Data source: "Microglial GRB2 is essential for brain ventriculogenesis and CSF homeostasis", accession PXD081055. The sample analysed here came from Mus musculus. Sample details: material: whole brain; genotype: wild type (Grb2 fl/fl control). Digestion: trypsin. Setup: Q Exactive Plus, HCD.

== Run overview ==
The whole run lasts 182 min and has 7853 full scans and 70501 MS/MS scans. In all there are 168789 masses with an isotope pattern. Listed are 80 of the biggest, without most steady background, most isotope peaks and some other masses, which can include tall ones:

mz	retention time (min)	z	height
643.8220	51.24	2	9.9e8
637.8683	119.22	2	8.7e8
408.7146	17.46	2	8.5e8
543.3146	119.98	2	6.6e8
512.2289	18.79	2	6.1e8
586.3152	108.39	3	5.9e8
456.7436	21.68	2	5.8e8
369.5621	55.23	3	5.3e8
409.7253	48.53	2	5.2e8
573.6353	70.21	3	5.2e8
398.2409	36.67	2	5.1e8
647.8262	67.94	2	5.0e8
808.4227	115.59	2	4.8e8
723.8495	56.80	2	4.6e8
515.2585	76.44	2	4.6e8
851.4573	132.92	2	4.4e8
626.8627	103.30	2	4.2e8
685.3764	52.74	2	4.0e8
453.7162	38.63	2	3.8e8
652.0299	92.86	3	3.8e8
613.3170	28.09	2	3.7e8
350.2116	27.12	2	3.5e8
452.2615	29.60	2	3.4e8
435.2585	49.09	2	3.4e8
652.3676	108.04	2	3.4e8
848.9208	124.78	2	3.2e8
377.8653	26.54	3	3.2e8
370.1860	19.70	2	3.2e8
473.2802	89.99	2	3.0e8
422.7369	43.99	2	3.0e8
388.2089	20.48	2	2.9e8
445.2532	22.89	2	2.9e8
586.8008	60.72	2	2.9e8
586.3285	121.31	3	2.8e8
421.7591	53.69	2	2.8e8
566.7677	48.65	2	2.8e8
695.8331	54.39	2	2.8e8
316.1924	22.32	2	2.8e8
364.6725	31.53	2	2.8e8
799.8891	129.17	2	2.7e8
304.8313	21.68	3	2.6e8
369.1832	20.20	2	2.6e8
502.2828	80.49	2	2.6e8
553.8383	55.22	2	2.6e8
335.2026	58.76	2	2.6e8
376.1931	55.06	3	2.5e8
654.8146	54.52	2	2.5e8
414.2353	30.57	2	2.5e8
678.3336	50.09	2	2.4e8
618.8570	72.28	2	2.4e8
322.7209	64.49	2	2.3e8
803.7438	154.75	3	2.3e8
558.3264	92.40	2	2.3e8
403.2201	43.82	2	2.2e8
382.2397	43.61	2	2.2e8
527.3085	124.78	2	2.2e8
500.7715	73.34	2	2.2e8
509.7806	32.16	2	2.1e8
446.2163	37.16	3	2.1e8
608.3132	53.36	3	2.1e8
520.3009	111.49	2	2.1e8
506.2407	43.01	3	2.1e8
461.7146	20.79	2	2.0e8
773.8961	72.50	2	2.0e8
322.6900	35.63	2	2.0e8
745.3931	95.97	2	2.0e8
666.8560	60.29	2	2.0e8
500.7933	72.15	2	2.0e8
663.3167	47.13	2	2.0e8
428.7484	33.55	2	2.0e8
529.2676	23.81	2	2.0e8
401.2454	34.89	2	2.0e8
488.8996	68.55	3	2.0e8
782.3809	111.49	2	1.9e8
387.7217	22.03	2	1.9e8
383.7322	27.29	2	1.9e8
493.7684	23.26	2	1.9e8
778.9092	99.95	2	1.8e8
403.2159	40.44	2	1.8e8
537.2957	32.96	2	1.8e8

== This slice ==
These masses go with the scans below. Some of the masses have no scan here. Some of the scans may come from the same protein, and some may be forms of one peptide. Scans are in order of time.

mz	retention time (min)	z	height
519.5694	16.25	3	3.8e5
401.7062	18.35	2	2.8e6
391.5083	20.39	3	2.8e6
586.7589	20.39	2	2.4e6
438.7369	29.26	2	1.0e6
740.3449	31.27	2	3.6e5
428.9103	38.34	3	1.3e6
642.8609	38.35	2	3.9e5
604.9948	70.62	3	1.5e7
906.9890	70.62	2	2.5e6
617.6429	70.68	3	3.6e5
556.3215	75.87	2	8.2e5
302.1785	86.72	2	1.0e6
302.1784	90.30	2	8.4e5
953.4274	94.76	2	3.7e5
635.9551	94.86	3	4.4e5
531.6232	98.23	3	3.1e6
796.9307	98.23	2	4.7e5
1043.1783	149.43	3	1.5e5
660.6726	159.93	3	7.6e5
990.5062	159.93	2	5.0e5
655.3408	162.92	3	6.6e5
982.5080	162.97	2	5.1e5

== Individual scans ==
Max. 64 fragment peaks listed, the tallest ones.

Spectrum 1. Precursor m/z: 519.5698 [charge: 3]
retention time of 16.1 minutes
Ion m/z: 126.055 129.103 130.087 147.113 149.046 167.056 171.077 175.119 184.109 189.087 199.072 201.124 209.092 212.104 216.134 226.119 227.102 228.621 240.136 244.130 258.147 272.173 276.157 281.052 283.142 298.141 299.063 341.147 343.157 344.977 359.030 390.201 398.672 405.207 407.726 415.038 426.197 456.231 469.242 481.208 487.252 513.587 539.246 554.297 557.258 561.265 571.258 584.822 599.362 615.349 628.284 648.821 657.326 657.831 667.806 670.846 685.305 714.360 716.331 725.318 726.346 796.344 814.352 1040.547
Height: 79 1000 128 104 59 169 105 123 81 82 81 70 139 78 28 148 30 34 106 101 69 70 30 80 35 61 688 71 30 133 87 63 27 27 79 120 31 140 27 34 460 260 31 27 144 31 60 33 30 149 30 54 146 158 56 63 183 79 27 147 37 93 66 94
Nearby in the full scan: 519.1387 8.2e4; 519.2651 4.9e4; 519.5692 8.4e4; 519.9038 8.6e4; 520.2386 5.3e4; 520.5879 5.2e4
Sequence: ETSKEPAEGGDGSHR, fairly high
Annotated peaks: y7 = 685.305, b5-H2O = 557.258, y4 = 456.231, y1 = 175.119, y8-H2O = 796.344, y8 = 814.352, y5 = 571.258, b7-NH3 = 726.346, y4++ = 228.621, y6 = 628.284, y7++ = 343.157, y8-H2O++ = 398.672
Looks chimeric with: ESGDKPEAQKPNEK, charge 3, m/z 519.59; its peaks: y1 = 147.113, y2 = 276.157, y3 = 390.201, y4 = 487.252, y5 = 615.349, y9 = 1040.547

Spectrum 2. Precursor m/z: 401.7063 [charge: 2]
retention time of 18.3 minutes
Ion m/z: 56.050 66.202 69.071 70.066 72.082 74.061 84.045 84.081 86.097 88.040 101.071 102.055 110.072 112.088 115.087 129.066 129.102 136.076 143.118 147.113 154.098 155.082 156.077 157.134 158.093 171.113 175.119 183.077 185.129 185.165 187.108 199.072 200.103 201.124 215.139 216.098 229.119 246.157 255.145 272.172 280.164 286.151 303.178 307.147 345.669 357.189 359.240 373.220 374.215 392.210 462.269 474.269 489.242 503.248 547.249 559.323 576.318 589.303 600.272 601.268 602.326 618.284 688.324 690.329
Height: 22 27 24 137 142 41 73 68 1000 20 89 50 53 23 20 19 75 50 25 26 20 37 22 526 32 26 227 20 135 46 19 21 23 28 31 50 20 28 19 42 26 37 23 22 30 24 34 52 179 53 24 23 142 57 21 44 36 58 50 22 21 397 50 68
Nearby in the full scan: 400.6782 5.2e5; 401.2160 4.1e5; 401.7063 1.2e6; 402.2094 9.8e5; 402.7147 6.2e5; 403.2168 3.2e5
Sequence: ALEDAQR, fairly high
Annotated peaks: immonium L/I = 86.097, a2 = 157.134, y5 = 618.284, y1 = 175.119, y3 = 374.215, y4 = 489.242, b2 = 185.129, immonium Q = 101.071, immonium E-H2O = 84.045, immonium E = 102.055, y5-H2O = 600.272, y2-NH3 = 286.151, y1-NH3 = 158.093, y3-NH3 = 357.189, int. AQ = 200.103, y2 = 303.178, immonium R-NH3 = 112.088, immonium D = 88.040

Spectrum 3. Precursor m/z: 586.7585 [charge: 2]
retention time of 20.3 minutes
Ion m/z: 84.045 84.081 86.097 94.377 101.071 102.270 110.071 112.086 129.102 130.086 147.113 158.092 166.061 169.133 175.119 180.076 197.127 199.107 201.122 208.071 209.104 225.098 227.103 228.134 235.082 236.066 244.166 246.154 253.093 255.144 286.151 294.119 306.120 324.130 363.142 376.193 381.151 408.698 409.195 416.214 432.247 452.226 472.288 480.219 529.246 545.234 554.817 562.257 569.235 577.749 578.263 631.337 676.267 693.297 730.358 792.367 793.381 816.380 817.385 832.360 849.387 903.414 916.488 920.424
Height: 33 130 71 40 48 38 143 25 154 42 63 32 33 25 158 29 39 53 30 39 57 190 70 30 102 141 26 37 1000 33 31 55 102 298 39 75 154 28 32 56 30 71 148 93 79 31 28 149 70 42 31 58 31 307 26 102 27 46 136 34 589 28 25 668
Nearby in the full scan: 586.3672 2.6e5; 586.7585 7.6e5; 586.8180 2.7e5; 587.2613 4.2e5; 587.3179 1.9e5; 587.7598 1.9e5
Sequence: DHAGVMGESNR, high
Annotated peaks: b2 = 253.093, y9 = 920.424, y8 = 849.387, y6 = 693.297, b3 = 324.130, a2 = 225.098, y1 = 175.119, b4 = 381.151, y5 = 562.257, immonium H = 110.071, b2-H2O = 235.082, y7 = 792.367, b3-H2O = 306.120, b5 = 480.219, y10++ = 529.246, y3 = 376.193, a5 = 452.226, int. HA = 209.104, prec-H2O++ = 577.749, b4-H2O = 363.142, y8-NH3 = 832.360, immonium E-H2O = 84.045, y1-NH3 = 158.092, y5-NH3 = 545.234, y6-NH3 = 676.267, int. AGV = 228.134, immonium R-NH3 = 112.086

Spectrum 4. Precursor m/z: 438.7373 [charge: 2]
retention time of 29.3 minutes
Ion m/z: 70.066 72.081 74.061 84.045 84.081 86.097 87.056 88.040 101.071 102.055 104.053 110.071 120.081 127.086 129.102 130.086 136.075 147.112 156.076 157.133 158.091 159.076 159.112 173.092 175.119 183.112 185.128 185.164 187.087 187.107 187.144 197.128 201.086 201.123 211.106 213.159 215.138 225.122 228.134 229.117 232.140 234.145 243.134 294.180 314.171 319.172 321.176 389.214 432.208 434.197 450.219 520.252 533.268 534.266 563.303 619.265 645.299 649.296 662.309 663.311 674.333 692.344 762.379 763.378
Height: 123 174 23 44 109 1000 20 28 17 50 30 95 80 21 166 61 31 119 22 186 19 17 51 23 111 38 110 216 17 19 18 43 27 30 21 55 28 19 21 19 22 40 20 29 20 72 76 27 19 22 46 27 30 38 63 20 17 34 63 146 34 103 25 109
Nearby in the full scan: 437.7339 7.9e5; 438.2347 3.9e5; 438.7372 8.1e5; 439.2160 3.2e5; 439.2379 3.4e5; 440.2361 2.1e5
Sequence: LAELESSK, high
Annotated peaks: immonium L/I = 86.097, a2 = 157.133, y1-H2O = 129.102, y1 = 147.112, b2 = 185.128, immonium K-NH3 = 84.081, y7 = 763.378, y6 = 692.344, y3 = 321.176, y5 = 563.303, y1-NH3 = 130.086, immonium E = 102.055, y4 = 450.219, immonium E-H2O = 84.045, y2 = 234.145, y6-H2O = 674.333, int. EL-CO = 215.138, int. AE = 201.086, int. AE-CO = 173.092, b3 = 314.171, int. EL = 243.134, y4-H2O = 432.208, int. EL-H2O = 225.122

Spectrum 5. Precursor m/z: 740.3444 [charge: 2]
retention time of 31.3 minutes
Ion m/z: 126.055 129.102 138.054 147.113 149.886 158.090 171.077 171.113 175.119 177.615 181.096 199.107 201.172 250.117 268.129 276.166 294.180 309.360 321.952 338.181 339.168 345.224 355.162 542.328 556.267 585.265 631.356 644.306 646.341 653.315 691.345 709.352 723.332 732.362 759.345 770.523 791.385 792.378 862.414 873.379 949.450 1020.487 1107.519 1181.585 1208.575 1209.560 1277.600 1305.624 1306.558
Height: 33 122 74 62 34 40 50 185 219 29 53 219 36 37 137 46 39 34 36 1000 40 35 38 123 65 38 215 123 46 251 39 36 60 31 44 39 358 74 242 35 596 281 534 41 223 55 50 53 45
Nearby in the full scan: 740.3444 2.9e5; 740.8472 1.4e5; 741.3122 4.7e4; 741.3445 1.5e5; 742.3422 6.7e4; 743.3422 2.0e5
Sequence: SSPTSASAC(+57.02)GTQGLR, high
Annotated peaks: y9 = 949.450, y11 = 1107.519, y7 = 791.385, y10 = 1020.487, y13++ = 653.315, y8 = 862.414, y12 = 1208.575, y1 = 175.119, int. PT = 199.107, y6 = 631.356, int. GL = 171.113, y13-H2O++ = 644.306, int. PT-H2O = 181.096, y13 = 1305.624, y1-NH3 = 158.090, b4-H2O = 355.162, y3 = 345.224

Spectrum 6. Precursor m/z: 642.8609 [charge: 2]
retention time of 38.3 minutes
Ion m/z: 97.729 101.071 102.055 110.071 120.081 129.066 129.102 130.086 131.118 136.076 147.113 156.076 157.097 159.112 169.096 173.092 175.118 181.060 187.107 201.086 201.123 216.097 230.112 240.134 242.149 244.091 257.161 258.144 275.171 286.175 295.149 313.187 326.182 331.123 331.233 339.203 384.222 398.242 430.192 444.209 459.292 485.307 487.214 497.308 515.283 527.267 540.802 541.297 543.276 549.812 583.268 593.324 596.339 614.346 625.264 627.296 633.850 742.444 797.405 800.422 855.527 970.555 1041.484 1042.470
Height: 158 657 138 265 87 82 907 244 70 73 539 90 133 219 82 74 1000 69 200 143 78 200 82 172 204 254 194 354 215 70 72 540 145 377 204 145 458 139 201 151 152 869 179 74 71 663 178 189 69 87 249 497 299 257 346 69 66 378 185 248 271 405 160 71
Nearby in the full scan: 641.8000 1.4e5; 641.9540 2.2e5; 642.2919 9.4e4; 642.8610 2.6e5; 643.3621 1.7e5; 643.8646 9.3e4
Sequence: VSQDLKEPLQK, high
Annotated peaks: y1-H2O = 129.102, y4 = 485.307, immonium Q = 101.071, y1 = 147.113, y10++ = 593.324, y8 = 970.555, y6 = 742.444, int. SQD = 331.123, y2-NH3 = 258.144, y5-H2O = 596.339, y7 = 855.527, y5 = 614.346, y1-NH3 = 130.086, a2 = 159.112, y2 = 275.171, b4 = 430.192, b2 = 187.107, y2-H2O = 257.161, y9-NH3++ = 541.297, y9-H2O++ = 540.802, int. SQDL = 444.209, int. PLQ = 339.203, immonium E = 102.055, y9++ = 549.812, b2-H2O = 169.096, a5 = 515.283, b5 = 543.276, prec-H2O++ = 633.850

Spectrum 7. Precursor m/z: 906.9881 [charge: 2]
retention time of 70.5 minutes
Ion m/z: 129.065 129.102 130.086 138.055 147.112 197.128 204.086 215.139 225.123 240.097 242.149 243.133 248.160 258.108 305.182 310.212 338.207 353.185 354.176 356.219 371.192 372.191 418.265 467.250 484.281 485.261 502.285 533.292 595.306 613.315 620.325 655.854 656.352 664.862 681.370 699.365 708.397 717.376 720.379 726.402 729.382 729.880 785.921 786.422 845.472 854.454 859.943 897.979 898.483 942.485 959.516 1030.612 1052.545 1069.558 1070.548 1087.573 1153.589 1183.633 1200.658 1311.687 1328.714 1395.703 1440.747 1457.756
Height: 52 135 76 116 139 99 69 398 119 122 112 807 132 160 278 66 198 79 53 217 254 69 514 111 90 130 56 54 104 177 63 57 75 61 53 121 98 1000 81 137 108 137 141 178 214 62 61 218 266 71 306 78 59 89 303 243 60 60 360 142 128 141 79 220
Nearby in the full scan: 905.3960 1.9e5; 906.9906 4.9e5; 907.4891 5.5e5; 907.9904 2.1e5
Sequence: ELIEQLQNKPSDLGTK, high
Annotated peaks: y7 = 717.376, b2 = 243.133, y4 = 418.265, a2 = 215.139, y11 = 1200.658, y9 = 959.516, y10-NH3 = 1070.548, y3 = 305.182, prec-H2O++ iso1 = 898.483, int. IEQ = 371.192, y10 = 1087.573, y13 = 1457.756, prec-H2O++ = 897.979, b3 = 356.219, y8 = 845.472, b3-H2O = 338.207, y14++ iso1 = 786.422, b5 = 613.315, int. EQ = 258.108, y12-NH3 = 1311.687, y14++ = 785.921, b12 = 1395.703, y1 = 147.112, y13++ iso1 = 729.880, b6 = 726.402, y1-H2O = 129.102, y2 = 248.160, b4 = 485.261, y12 = 1328.714, int. EQ-H2O = 240.097, y7-H2O = 699.365, b2-H2O = 225.123, int. QL = 242.149, b4-H2O = 467.250, y13++ = 729.382, b5-H2O = 595.306, b6-H2O = 708.397, y10-H2O = 1069.558, y13-H2O++ = 720.379, y1-NH3 = 130.086, y12-NH3++ = 656.352, y9-NH3 = 942.485, y6 = 620.325, b7 = 854.454, y12++ = 664.862, y11-NH3 = 1183.633, y12-H2O++ = 655.854, y5 = 533.292

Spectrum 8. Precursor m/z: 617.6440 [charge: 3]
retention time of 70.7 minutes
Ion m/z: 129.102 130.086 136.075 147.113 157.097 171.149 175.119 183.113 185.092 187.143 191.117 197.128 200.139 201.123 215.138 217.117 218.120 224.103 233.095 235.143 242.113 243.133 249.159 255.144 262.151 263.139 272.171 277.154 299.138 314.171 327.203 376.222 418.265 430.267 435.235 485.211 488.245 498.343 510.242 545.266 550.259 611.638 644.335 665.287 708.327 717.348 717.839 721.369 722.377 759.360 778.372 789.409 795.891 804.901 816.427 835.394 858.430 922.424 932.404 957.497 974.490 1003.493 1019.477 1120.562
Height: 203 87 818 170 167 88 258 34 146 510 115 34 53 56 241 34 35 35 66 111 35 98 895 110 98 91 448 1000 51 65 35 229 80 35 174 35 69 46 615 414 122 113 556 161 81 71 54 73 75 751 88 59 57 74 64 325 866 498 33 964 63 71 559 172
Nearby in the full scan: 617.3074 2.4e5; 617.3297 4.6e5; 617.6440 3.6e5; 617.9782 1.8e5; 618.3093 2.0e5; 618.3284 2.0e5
Sequence: no reliable match

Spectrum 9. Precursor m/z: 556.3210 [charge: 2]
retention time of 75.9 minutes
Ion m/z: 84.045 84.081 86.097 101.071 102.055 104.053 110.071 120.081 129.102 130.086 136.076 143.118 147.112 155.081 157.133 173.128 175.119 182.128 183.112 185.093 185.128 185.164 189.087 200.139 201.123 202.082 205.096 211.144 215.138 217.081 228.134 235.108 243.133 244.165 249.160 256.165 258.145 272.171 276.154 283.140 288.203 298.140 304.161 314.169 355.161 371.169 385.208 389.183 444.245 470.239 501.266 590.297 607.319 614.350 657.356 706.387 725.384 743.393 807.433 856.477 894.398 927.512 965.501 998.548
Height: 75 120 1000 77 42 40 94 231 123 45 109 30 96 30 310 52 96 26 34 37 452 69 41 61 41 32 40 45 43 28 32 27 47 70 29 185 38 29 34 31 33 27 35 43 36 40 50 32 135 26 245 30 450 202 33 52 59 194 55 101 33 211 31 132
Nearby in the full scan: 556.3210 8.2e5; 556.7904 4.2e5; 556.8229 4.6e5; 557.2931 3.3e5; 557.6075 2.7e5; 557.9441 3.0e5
Sequence: IAALELGPAEK, high
Annotated peaks: immonium L/I = 86.097, b2 = 185.128, a2 = 157.133, y5 = 501.266, y9 = 927.512, y6 = 614.350, y7 = 743.393, b3 = 256.165, y4 = 444.245, y10 = 998.548, y1-H2O = 129.102, immonium K-NH3 = 84.081, y8 = 856.477, y1 = 147.112, immonium E-H2O = 84.045, y7-H2O = 725.384, int. AALE = 385.208, int. LE = 243.133, y1-NH3 = 130.086, int. LE-CO = 215.138, int. ALE = 314.169, immonium E = 102.055, y2-H2O = 258.145, int. GPAE = 355.161, y2 = 276.154, int. GP = 155.081, int. PAE = 298.140

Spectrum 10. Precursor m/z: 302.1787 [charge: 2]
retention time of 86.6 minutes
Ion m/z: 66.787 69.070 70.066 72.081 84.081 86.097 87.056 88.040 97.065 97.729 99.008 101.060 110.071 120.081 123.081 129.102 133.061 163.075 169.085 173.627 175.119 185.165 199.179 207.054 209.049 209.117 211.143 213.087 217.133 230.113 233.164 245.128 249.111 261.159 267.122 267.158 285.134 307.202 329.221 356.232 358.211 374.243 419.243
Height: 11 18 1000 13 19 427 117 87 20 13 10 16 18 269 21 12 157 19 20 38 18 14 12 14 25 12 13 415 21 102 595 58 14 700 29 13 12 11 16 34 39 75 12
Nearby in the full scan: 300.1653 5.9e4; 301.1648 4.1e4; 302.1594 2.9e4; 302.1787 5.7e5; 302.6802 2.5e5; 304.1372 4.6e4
Sequence: SAAIGGK, very low
Annotated peaks: y3 = 261.159, immonium L/I = 86.097, b3 = 230.113, y4 = 374.243, immonium K-NH3 = 84.081, y1-H2O = 129.102

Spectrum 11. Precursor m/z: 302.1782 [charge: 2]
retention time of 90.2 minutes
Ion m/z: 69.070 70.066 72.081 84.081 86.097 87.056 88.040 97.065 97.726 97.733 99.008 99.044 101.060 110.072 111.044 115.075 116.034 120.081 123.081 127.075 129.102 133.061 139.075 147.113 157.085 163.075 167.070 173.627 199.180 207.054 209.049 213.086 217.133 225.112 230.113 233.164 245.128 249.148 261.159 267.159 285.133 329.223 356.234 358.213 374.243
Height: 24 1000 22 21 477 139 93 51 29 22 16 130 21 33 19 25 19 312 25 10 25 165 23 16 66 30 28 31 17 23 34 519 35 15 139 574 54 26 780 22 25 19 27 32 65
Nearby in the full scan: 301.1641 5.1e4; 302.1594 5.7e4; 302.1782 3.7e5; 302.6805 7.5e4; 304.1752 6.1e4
Sequence: SAAIGGK, low
Annotated peaks: y3 = 261.159, immonium L/I = 86.097, b3 = 230.113, y4 = 374.243, y1-H2O = 129.102, immonium K-NH3 = 84.081, y1 = 147.113

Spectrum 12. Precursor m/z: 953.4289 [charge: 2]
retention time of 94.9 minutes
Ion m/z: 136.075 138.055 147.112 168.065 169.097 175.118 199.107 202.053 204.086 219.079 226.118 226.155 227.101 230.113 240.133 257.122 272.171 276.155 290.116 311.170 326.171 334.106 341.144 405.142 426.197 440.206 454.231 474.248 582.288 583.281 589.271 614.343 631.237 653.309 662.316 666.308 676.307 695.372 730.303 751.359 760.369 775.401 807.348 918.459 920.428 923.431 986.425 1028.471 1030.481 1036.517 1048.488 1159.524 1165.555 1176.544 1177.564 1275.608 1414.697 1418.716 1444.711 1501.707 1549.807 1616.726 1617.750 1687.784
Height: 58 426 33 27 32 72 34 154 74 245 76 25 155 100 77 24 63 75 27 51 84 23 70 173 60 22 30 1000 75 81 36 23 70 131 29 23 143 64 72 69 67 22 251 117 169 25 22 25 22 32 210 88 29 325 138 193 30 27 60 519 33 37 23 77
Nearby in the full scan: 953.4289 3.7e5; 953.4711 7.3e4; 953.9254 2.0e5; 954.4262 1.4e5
Sequence: AM(+15.99)ADPEVQQIMSDPAMR, high
Annotated peaks: y4 = 474.248, y13 = 1501.707, y10 = 1176.544, y7 = 807.348, b2 = 219.079, y9 = 1048.488, y11 = 1275.608, b4 = 405.142, y8 = 920.428, int. PE = 227.101, y6 = 676.307, y10-NH3 = 1159.524, int. PEV = 326.171, y15 = 1687.784, b3-CH4SO = 226.118, int. PEVQQ = 582.288, b7 = 730.303, y1 = 175.118, b6 = 631.237, b4-CH4SO = 341.144, y13++ = 751.359, int. PEVQQI = 695.372, y14 = 1616.726, y5 = 589.271, int. PE-CO = 199.107, int. PA = 169.097, int. PEVQ = 454.231, b3 = 290.116, int. QQ = 257.122, int. M(+15.99)AD = 334.106, b7-CH4SO = 666.308, b9 = 986.425, y9-H2O = 1030.481

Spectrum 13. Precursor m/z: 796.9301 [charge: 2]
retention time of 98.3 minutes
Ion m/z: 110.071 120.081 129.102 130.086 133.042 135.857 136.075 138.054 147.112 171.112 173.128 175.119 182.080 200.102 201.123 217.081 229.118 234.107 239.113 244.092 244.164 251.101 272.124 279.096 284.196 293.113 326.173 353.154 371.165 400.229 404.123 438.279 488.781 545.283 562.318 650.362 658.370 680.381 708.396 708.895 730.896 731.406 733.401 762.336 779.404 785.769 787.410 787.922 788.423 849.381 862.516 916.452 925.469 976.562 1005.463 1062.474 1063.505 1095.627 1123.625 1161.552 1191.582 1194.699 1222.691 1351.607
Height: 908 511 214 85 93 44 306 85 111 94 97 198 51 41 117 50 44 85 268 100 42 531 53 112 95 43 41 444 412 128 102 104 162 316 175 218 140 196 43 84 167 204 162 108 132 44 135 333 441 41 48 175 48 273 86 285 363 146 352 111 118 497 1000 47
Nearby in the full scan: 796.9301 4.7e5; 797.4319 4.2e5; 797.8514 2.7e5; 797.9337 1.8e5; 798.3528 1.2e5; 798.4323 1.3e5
Sequence: APIRPDIVNFVHTN, high
Annotated peaks: b11 = 1222.691, immonium H = 110.071, immonium F = 120.081, a11 = 1194.699, y3-H2O = 353.154, prec-NH3++ = 788.423, y3 = 371.165, b10 = 1123.625, prec-H2O++ = 787.922, b9 = 976.562, int. HT = 239.113, b6 = 650.362, b12++ = 680.381, b10++ = 562.318, b13++ = 730.896, b9++ = 488.781, a10 = 1095.627, int. DI-CO = 201.123, b4 = 438.279, y2 = 234.107, y2-NH3 = 217.081, b8 = 862.516, int. DI = 229.118, int. PDI = 326.173

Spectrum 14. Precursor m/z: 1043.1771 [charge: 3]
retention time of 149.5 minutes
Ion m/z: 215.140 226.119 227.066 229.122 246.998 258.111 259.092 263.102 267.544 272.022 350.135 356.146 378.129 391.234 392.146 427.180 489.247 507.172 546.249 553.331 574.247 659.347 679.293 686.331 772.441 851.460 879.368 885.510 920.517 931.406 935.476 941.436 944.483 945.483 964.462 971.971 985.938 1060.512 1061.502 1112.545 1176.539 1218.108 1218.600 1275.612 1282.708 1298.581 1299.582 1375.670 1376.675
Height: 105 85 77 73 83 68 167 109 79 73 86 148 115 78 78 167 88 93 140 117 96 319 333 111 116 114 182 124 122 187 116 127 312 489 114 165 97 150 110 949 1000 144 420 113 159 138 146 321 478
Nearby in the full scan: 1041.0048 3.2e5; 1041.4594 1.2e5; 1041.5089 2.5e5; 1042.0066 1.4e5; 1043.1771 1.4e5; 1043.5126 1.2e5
Sequence: EEVPEEAFPGAAAPLLTQVPTVEAPEM(+15.99)MR via the M+2 peak, low or EEVPEEAFPGAAAPLLTQVPTVEAPEMM(+15.99)R via the M+2 peak, low
The fragments leave the site open.
Annotated peaks (best match): y10 = 1176.539, y10-CH4SO = 1112.545, y5 = 679.293, y26-H2O++ = 1375.670, b8 = 931.406, y7 = 879.368, b2 = 259.092, int. PEEA = 427.180, int. PEE = 356.146, b13 iso1 = 1299.582, b13 = 1298.581, int. PLLTQ = 553.331, y11 = 1275.612, y6-CH4SO = 686.331, int. PEEAF = 574.247, int. PGA = 226.119

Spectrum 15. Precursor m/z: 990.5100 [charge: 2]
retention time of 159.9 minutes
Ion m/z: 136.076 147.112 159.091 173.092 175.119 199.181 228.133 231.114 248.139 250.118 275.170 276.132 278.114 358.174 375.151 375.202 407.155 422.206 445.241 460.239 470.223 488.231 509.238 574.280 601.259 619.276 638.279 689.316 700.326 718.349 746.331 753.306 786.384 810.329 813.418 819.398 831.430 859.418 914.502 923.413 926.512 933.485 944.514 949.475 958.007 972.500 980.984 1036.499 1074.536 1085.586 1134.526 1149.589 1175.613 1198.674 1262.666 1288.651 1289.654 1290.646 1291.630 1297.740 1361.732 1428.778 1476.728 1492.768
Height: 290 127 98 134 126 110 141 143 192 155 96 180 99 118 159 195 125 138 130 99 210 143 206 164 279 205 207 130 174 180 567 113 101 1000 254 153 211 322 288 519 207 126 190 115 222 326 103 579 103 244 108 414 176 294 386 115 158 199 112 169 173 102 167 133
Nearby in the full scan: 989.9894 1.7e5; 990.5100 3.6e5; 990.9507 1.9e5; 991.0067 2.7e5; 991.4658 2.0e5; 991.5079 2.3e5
Sequence: TASDLMVLLLLGDESM(+15.99)QK, high
Annotated peaks: y7 = 810.329, y9 = 1036.499, y7-CH4SO = 746.331, y8 = 923.413, y10 = 1149.589, y11 = 1262.666, y9-CH4SO = 972.500, y8-CH4SO = 859.418, y11-CH4SO = 1198.674, b6-H2O = 601.259, b8-H2O = 813.418, y10-CH4SO = 1085.586, b8 = 831.430, b5-H2O = 470.223, y5 = 638.279, b9-H2O = 926.512, y4 = 509.238, b6 = 619.276, b9 = 944.514, b7 = 718.349, b7-H2O = 700.326, y12 = 1361.732, y12-CH4SO = 1297.740, y5-CH4SO = 574.280, b4 = 375.151, b5 = 488.231, y3 = 422.206, b2 = 173.092, y13 = 1492.768, y4-CH4SO = 445.241, y1 = 147.112, y6 = 753.306, y13-CH4SO = 1428.778, a5 = 460.239, y2 = 275.170

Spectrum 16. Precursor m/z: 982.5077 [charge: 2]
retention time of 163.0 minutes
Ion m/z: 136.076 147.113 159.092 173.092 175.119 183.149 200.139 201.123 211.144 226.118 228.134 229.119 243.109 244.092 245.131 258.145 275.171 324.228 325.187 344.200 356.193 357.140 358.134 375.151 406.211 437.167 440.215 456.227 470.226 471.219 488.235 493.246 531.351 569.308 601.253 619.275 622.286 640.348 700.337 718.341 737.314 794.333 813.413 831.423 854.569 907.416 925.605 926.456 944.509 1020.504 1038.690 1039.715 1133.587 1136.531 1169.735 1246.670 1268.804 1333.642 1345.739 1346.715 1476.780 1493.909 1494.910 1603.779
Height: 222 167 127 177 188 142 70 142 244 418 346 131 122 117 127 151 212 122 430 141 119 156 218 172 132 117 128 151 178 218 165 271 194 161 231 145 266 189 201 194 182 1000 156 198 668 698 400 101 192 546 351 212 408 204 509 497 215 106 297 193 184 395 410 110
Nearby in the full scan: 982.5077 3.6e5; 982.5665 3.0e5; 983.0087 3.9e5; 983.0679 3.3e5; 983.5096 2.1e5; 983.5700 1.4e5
Against scan 15, the neutral mass is about 16.00 Da lighter. Recurring here: scan 15's b4, b5, b6, b7, b8, b9, y1 and y2. Moved by the same mass: that scan's y3 to 406.211, y5 to 622.286, y6 to 737.314, y7 to 794.333, y8 to 907.416.
Sequence: TASDLMVLLLLGDESMQK, high
Annotated peaks: y7 = 794.333, y8 = 907.416, y9 = 1020.504, y11 = 1246.670, y10 = 1133.587, y12 = 1345.739, y4 = 493.246, y5 = 622.286, y2 = 275.171, b7-H2O = 700.337, b8 = 831.423, b7 = 718.341, b9 = 944.509, y13 = 1476.780, y6 = 737.314, b5-H2O = 470.226, b2 = 173.092, b4 = 375.151, y1 = 147.113, b5 = 488.235, b8-H2O = 813.413, b4-H2O = 357.140, y2-NH3 = 258.145, b6 = 619.275, int. DL-CO = 201.123, int. LMV = 344.200, y3 = 406.211, int. DL = 229.119, int. LM = 245.131
Looks chimeric with: INQDPQVMLAPLISIALK, charge 2, m/z 982.57; its peaks: b2 = 228.134, b3 = 356.193, b4 = 471.219, y5 = 531.351, y8 = 854.569, y9 = 925.605, y10 = 1038.690, y11 = 1169.735, y12 = 1268.804, y14 = 1493.909

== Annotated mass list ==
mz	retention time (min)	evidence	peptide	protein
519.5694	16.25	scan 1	ETSKEPAEGGDGSHR	Vat1l
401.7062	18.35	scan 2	ALEDAQR	-
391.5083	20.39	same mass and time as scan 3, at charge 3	DHAGVMGESNR	Rap1gds1
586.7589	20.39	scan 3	DHAGVMGESNR	Rap1gds1
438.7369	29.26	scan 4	LAELESSK	Rap1gds1
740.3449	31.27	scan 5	SSPTSASAC(+57.02)GTQGLR	Nav3
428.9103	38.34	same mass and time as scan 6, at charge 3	VSQDLKEPLQK	Bcl2l13
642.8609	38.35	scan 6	VSQDLKEPLQK	Bcl2l13
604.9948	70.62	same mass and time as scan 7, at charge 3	ELIEQLQNKPSDLGTK	Stip1
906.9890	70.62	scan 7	ELIEQLQNKPSDLGTK	Stip1
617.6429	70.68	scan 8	no label	-
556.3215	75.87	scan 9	IAALELGPAEK	Rap1gds1
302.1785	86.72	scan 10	SAAIGGK (only a guess)	Nav3, if the peptide is right
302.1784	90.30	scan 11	SAAIGGK (uncertain)	Nav3, if the peptide is right
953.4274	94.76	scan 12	AM(+15.99)ADPEVQQIMSDPAMR	Stip1
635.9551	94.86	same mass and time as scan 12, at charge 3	AM(+15.99)ADPEVQQIMSDPAMR	Stip1
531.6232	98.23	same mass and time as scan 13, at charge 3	APIRPDIVNFVHTN	Rpl4
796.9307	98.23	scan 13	APIRPDIVNFVHTN	Rpl4
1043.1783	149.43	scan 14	EEVPEEAFPGAAAPLLTQVPTVEAPEM(+15.99)MR via the M+2 peak (site uncertain)	Bcl2l13
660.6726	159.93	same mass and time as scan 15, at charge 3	TASDLMVLLLLGDESM(+15.99)QK	Rap1gds1
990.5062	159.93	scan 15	TASDLMVLLLLGDESM(+15.99)QK	Rap1gds1
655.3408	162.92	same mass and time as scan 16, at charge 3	TASDLMVLLLLGDESMQK	Rap1gds1
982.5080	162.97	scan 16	TASDLMVLLLLGDESMQK	Rap1gds1

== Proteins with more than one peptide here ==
- Scans 3, 4, 9, 15 and 16: 4 peptides of Rap1 GTPase-GDP dissociation stimulator 1 (Rap1gds1, E9Q912). These scans cover residues 209-216, 291-308, 458-468 and 517-527 of its 607 residues.
- Scans 6 and 14: 2 peptides of Bcl-2-like protein 13 (Bcl2l13, P59017). These scans cover residues 108-118 and 310-338 of its 434 residues.
- Scans 7 and 12: 2 peptides of Stress-induced-phosphoprotein 1 (Stip1, Q60864). These scans cover residues 154-169 and 489-505 of its 543 residues.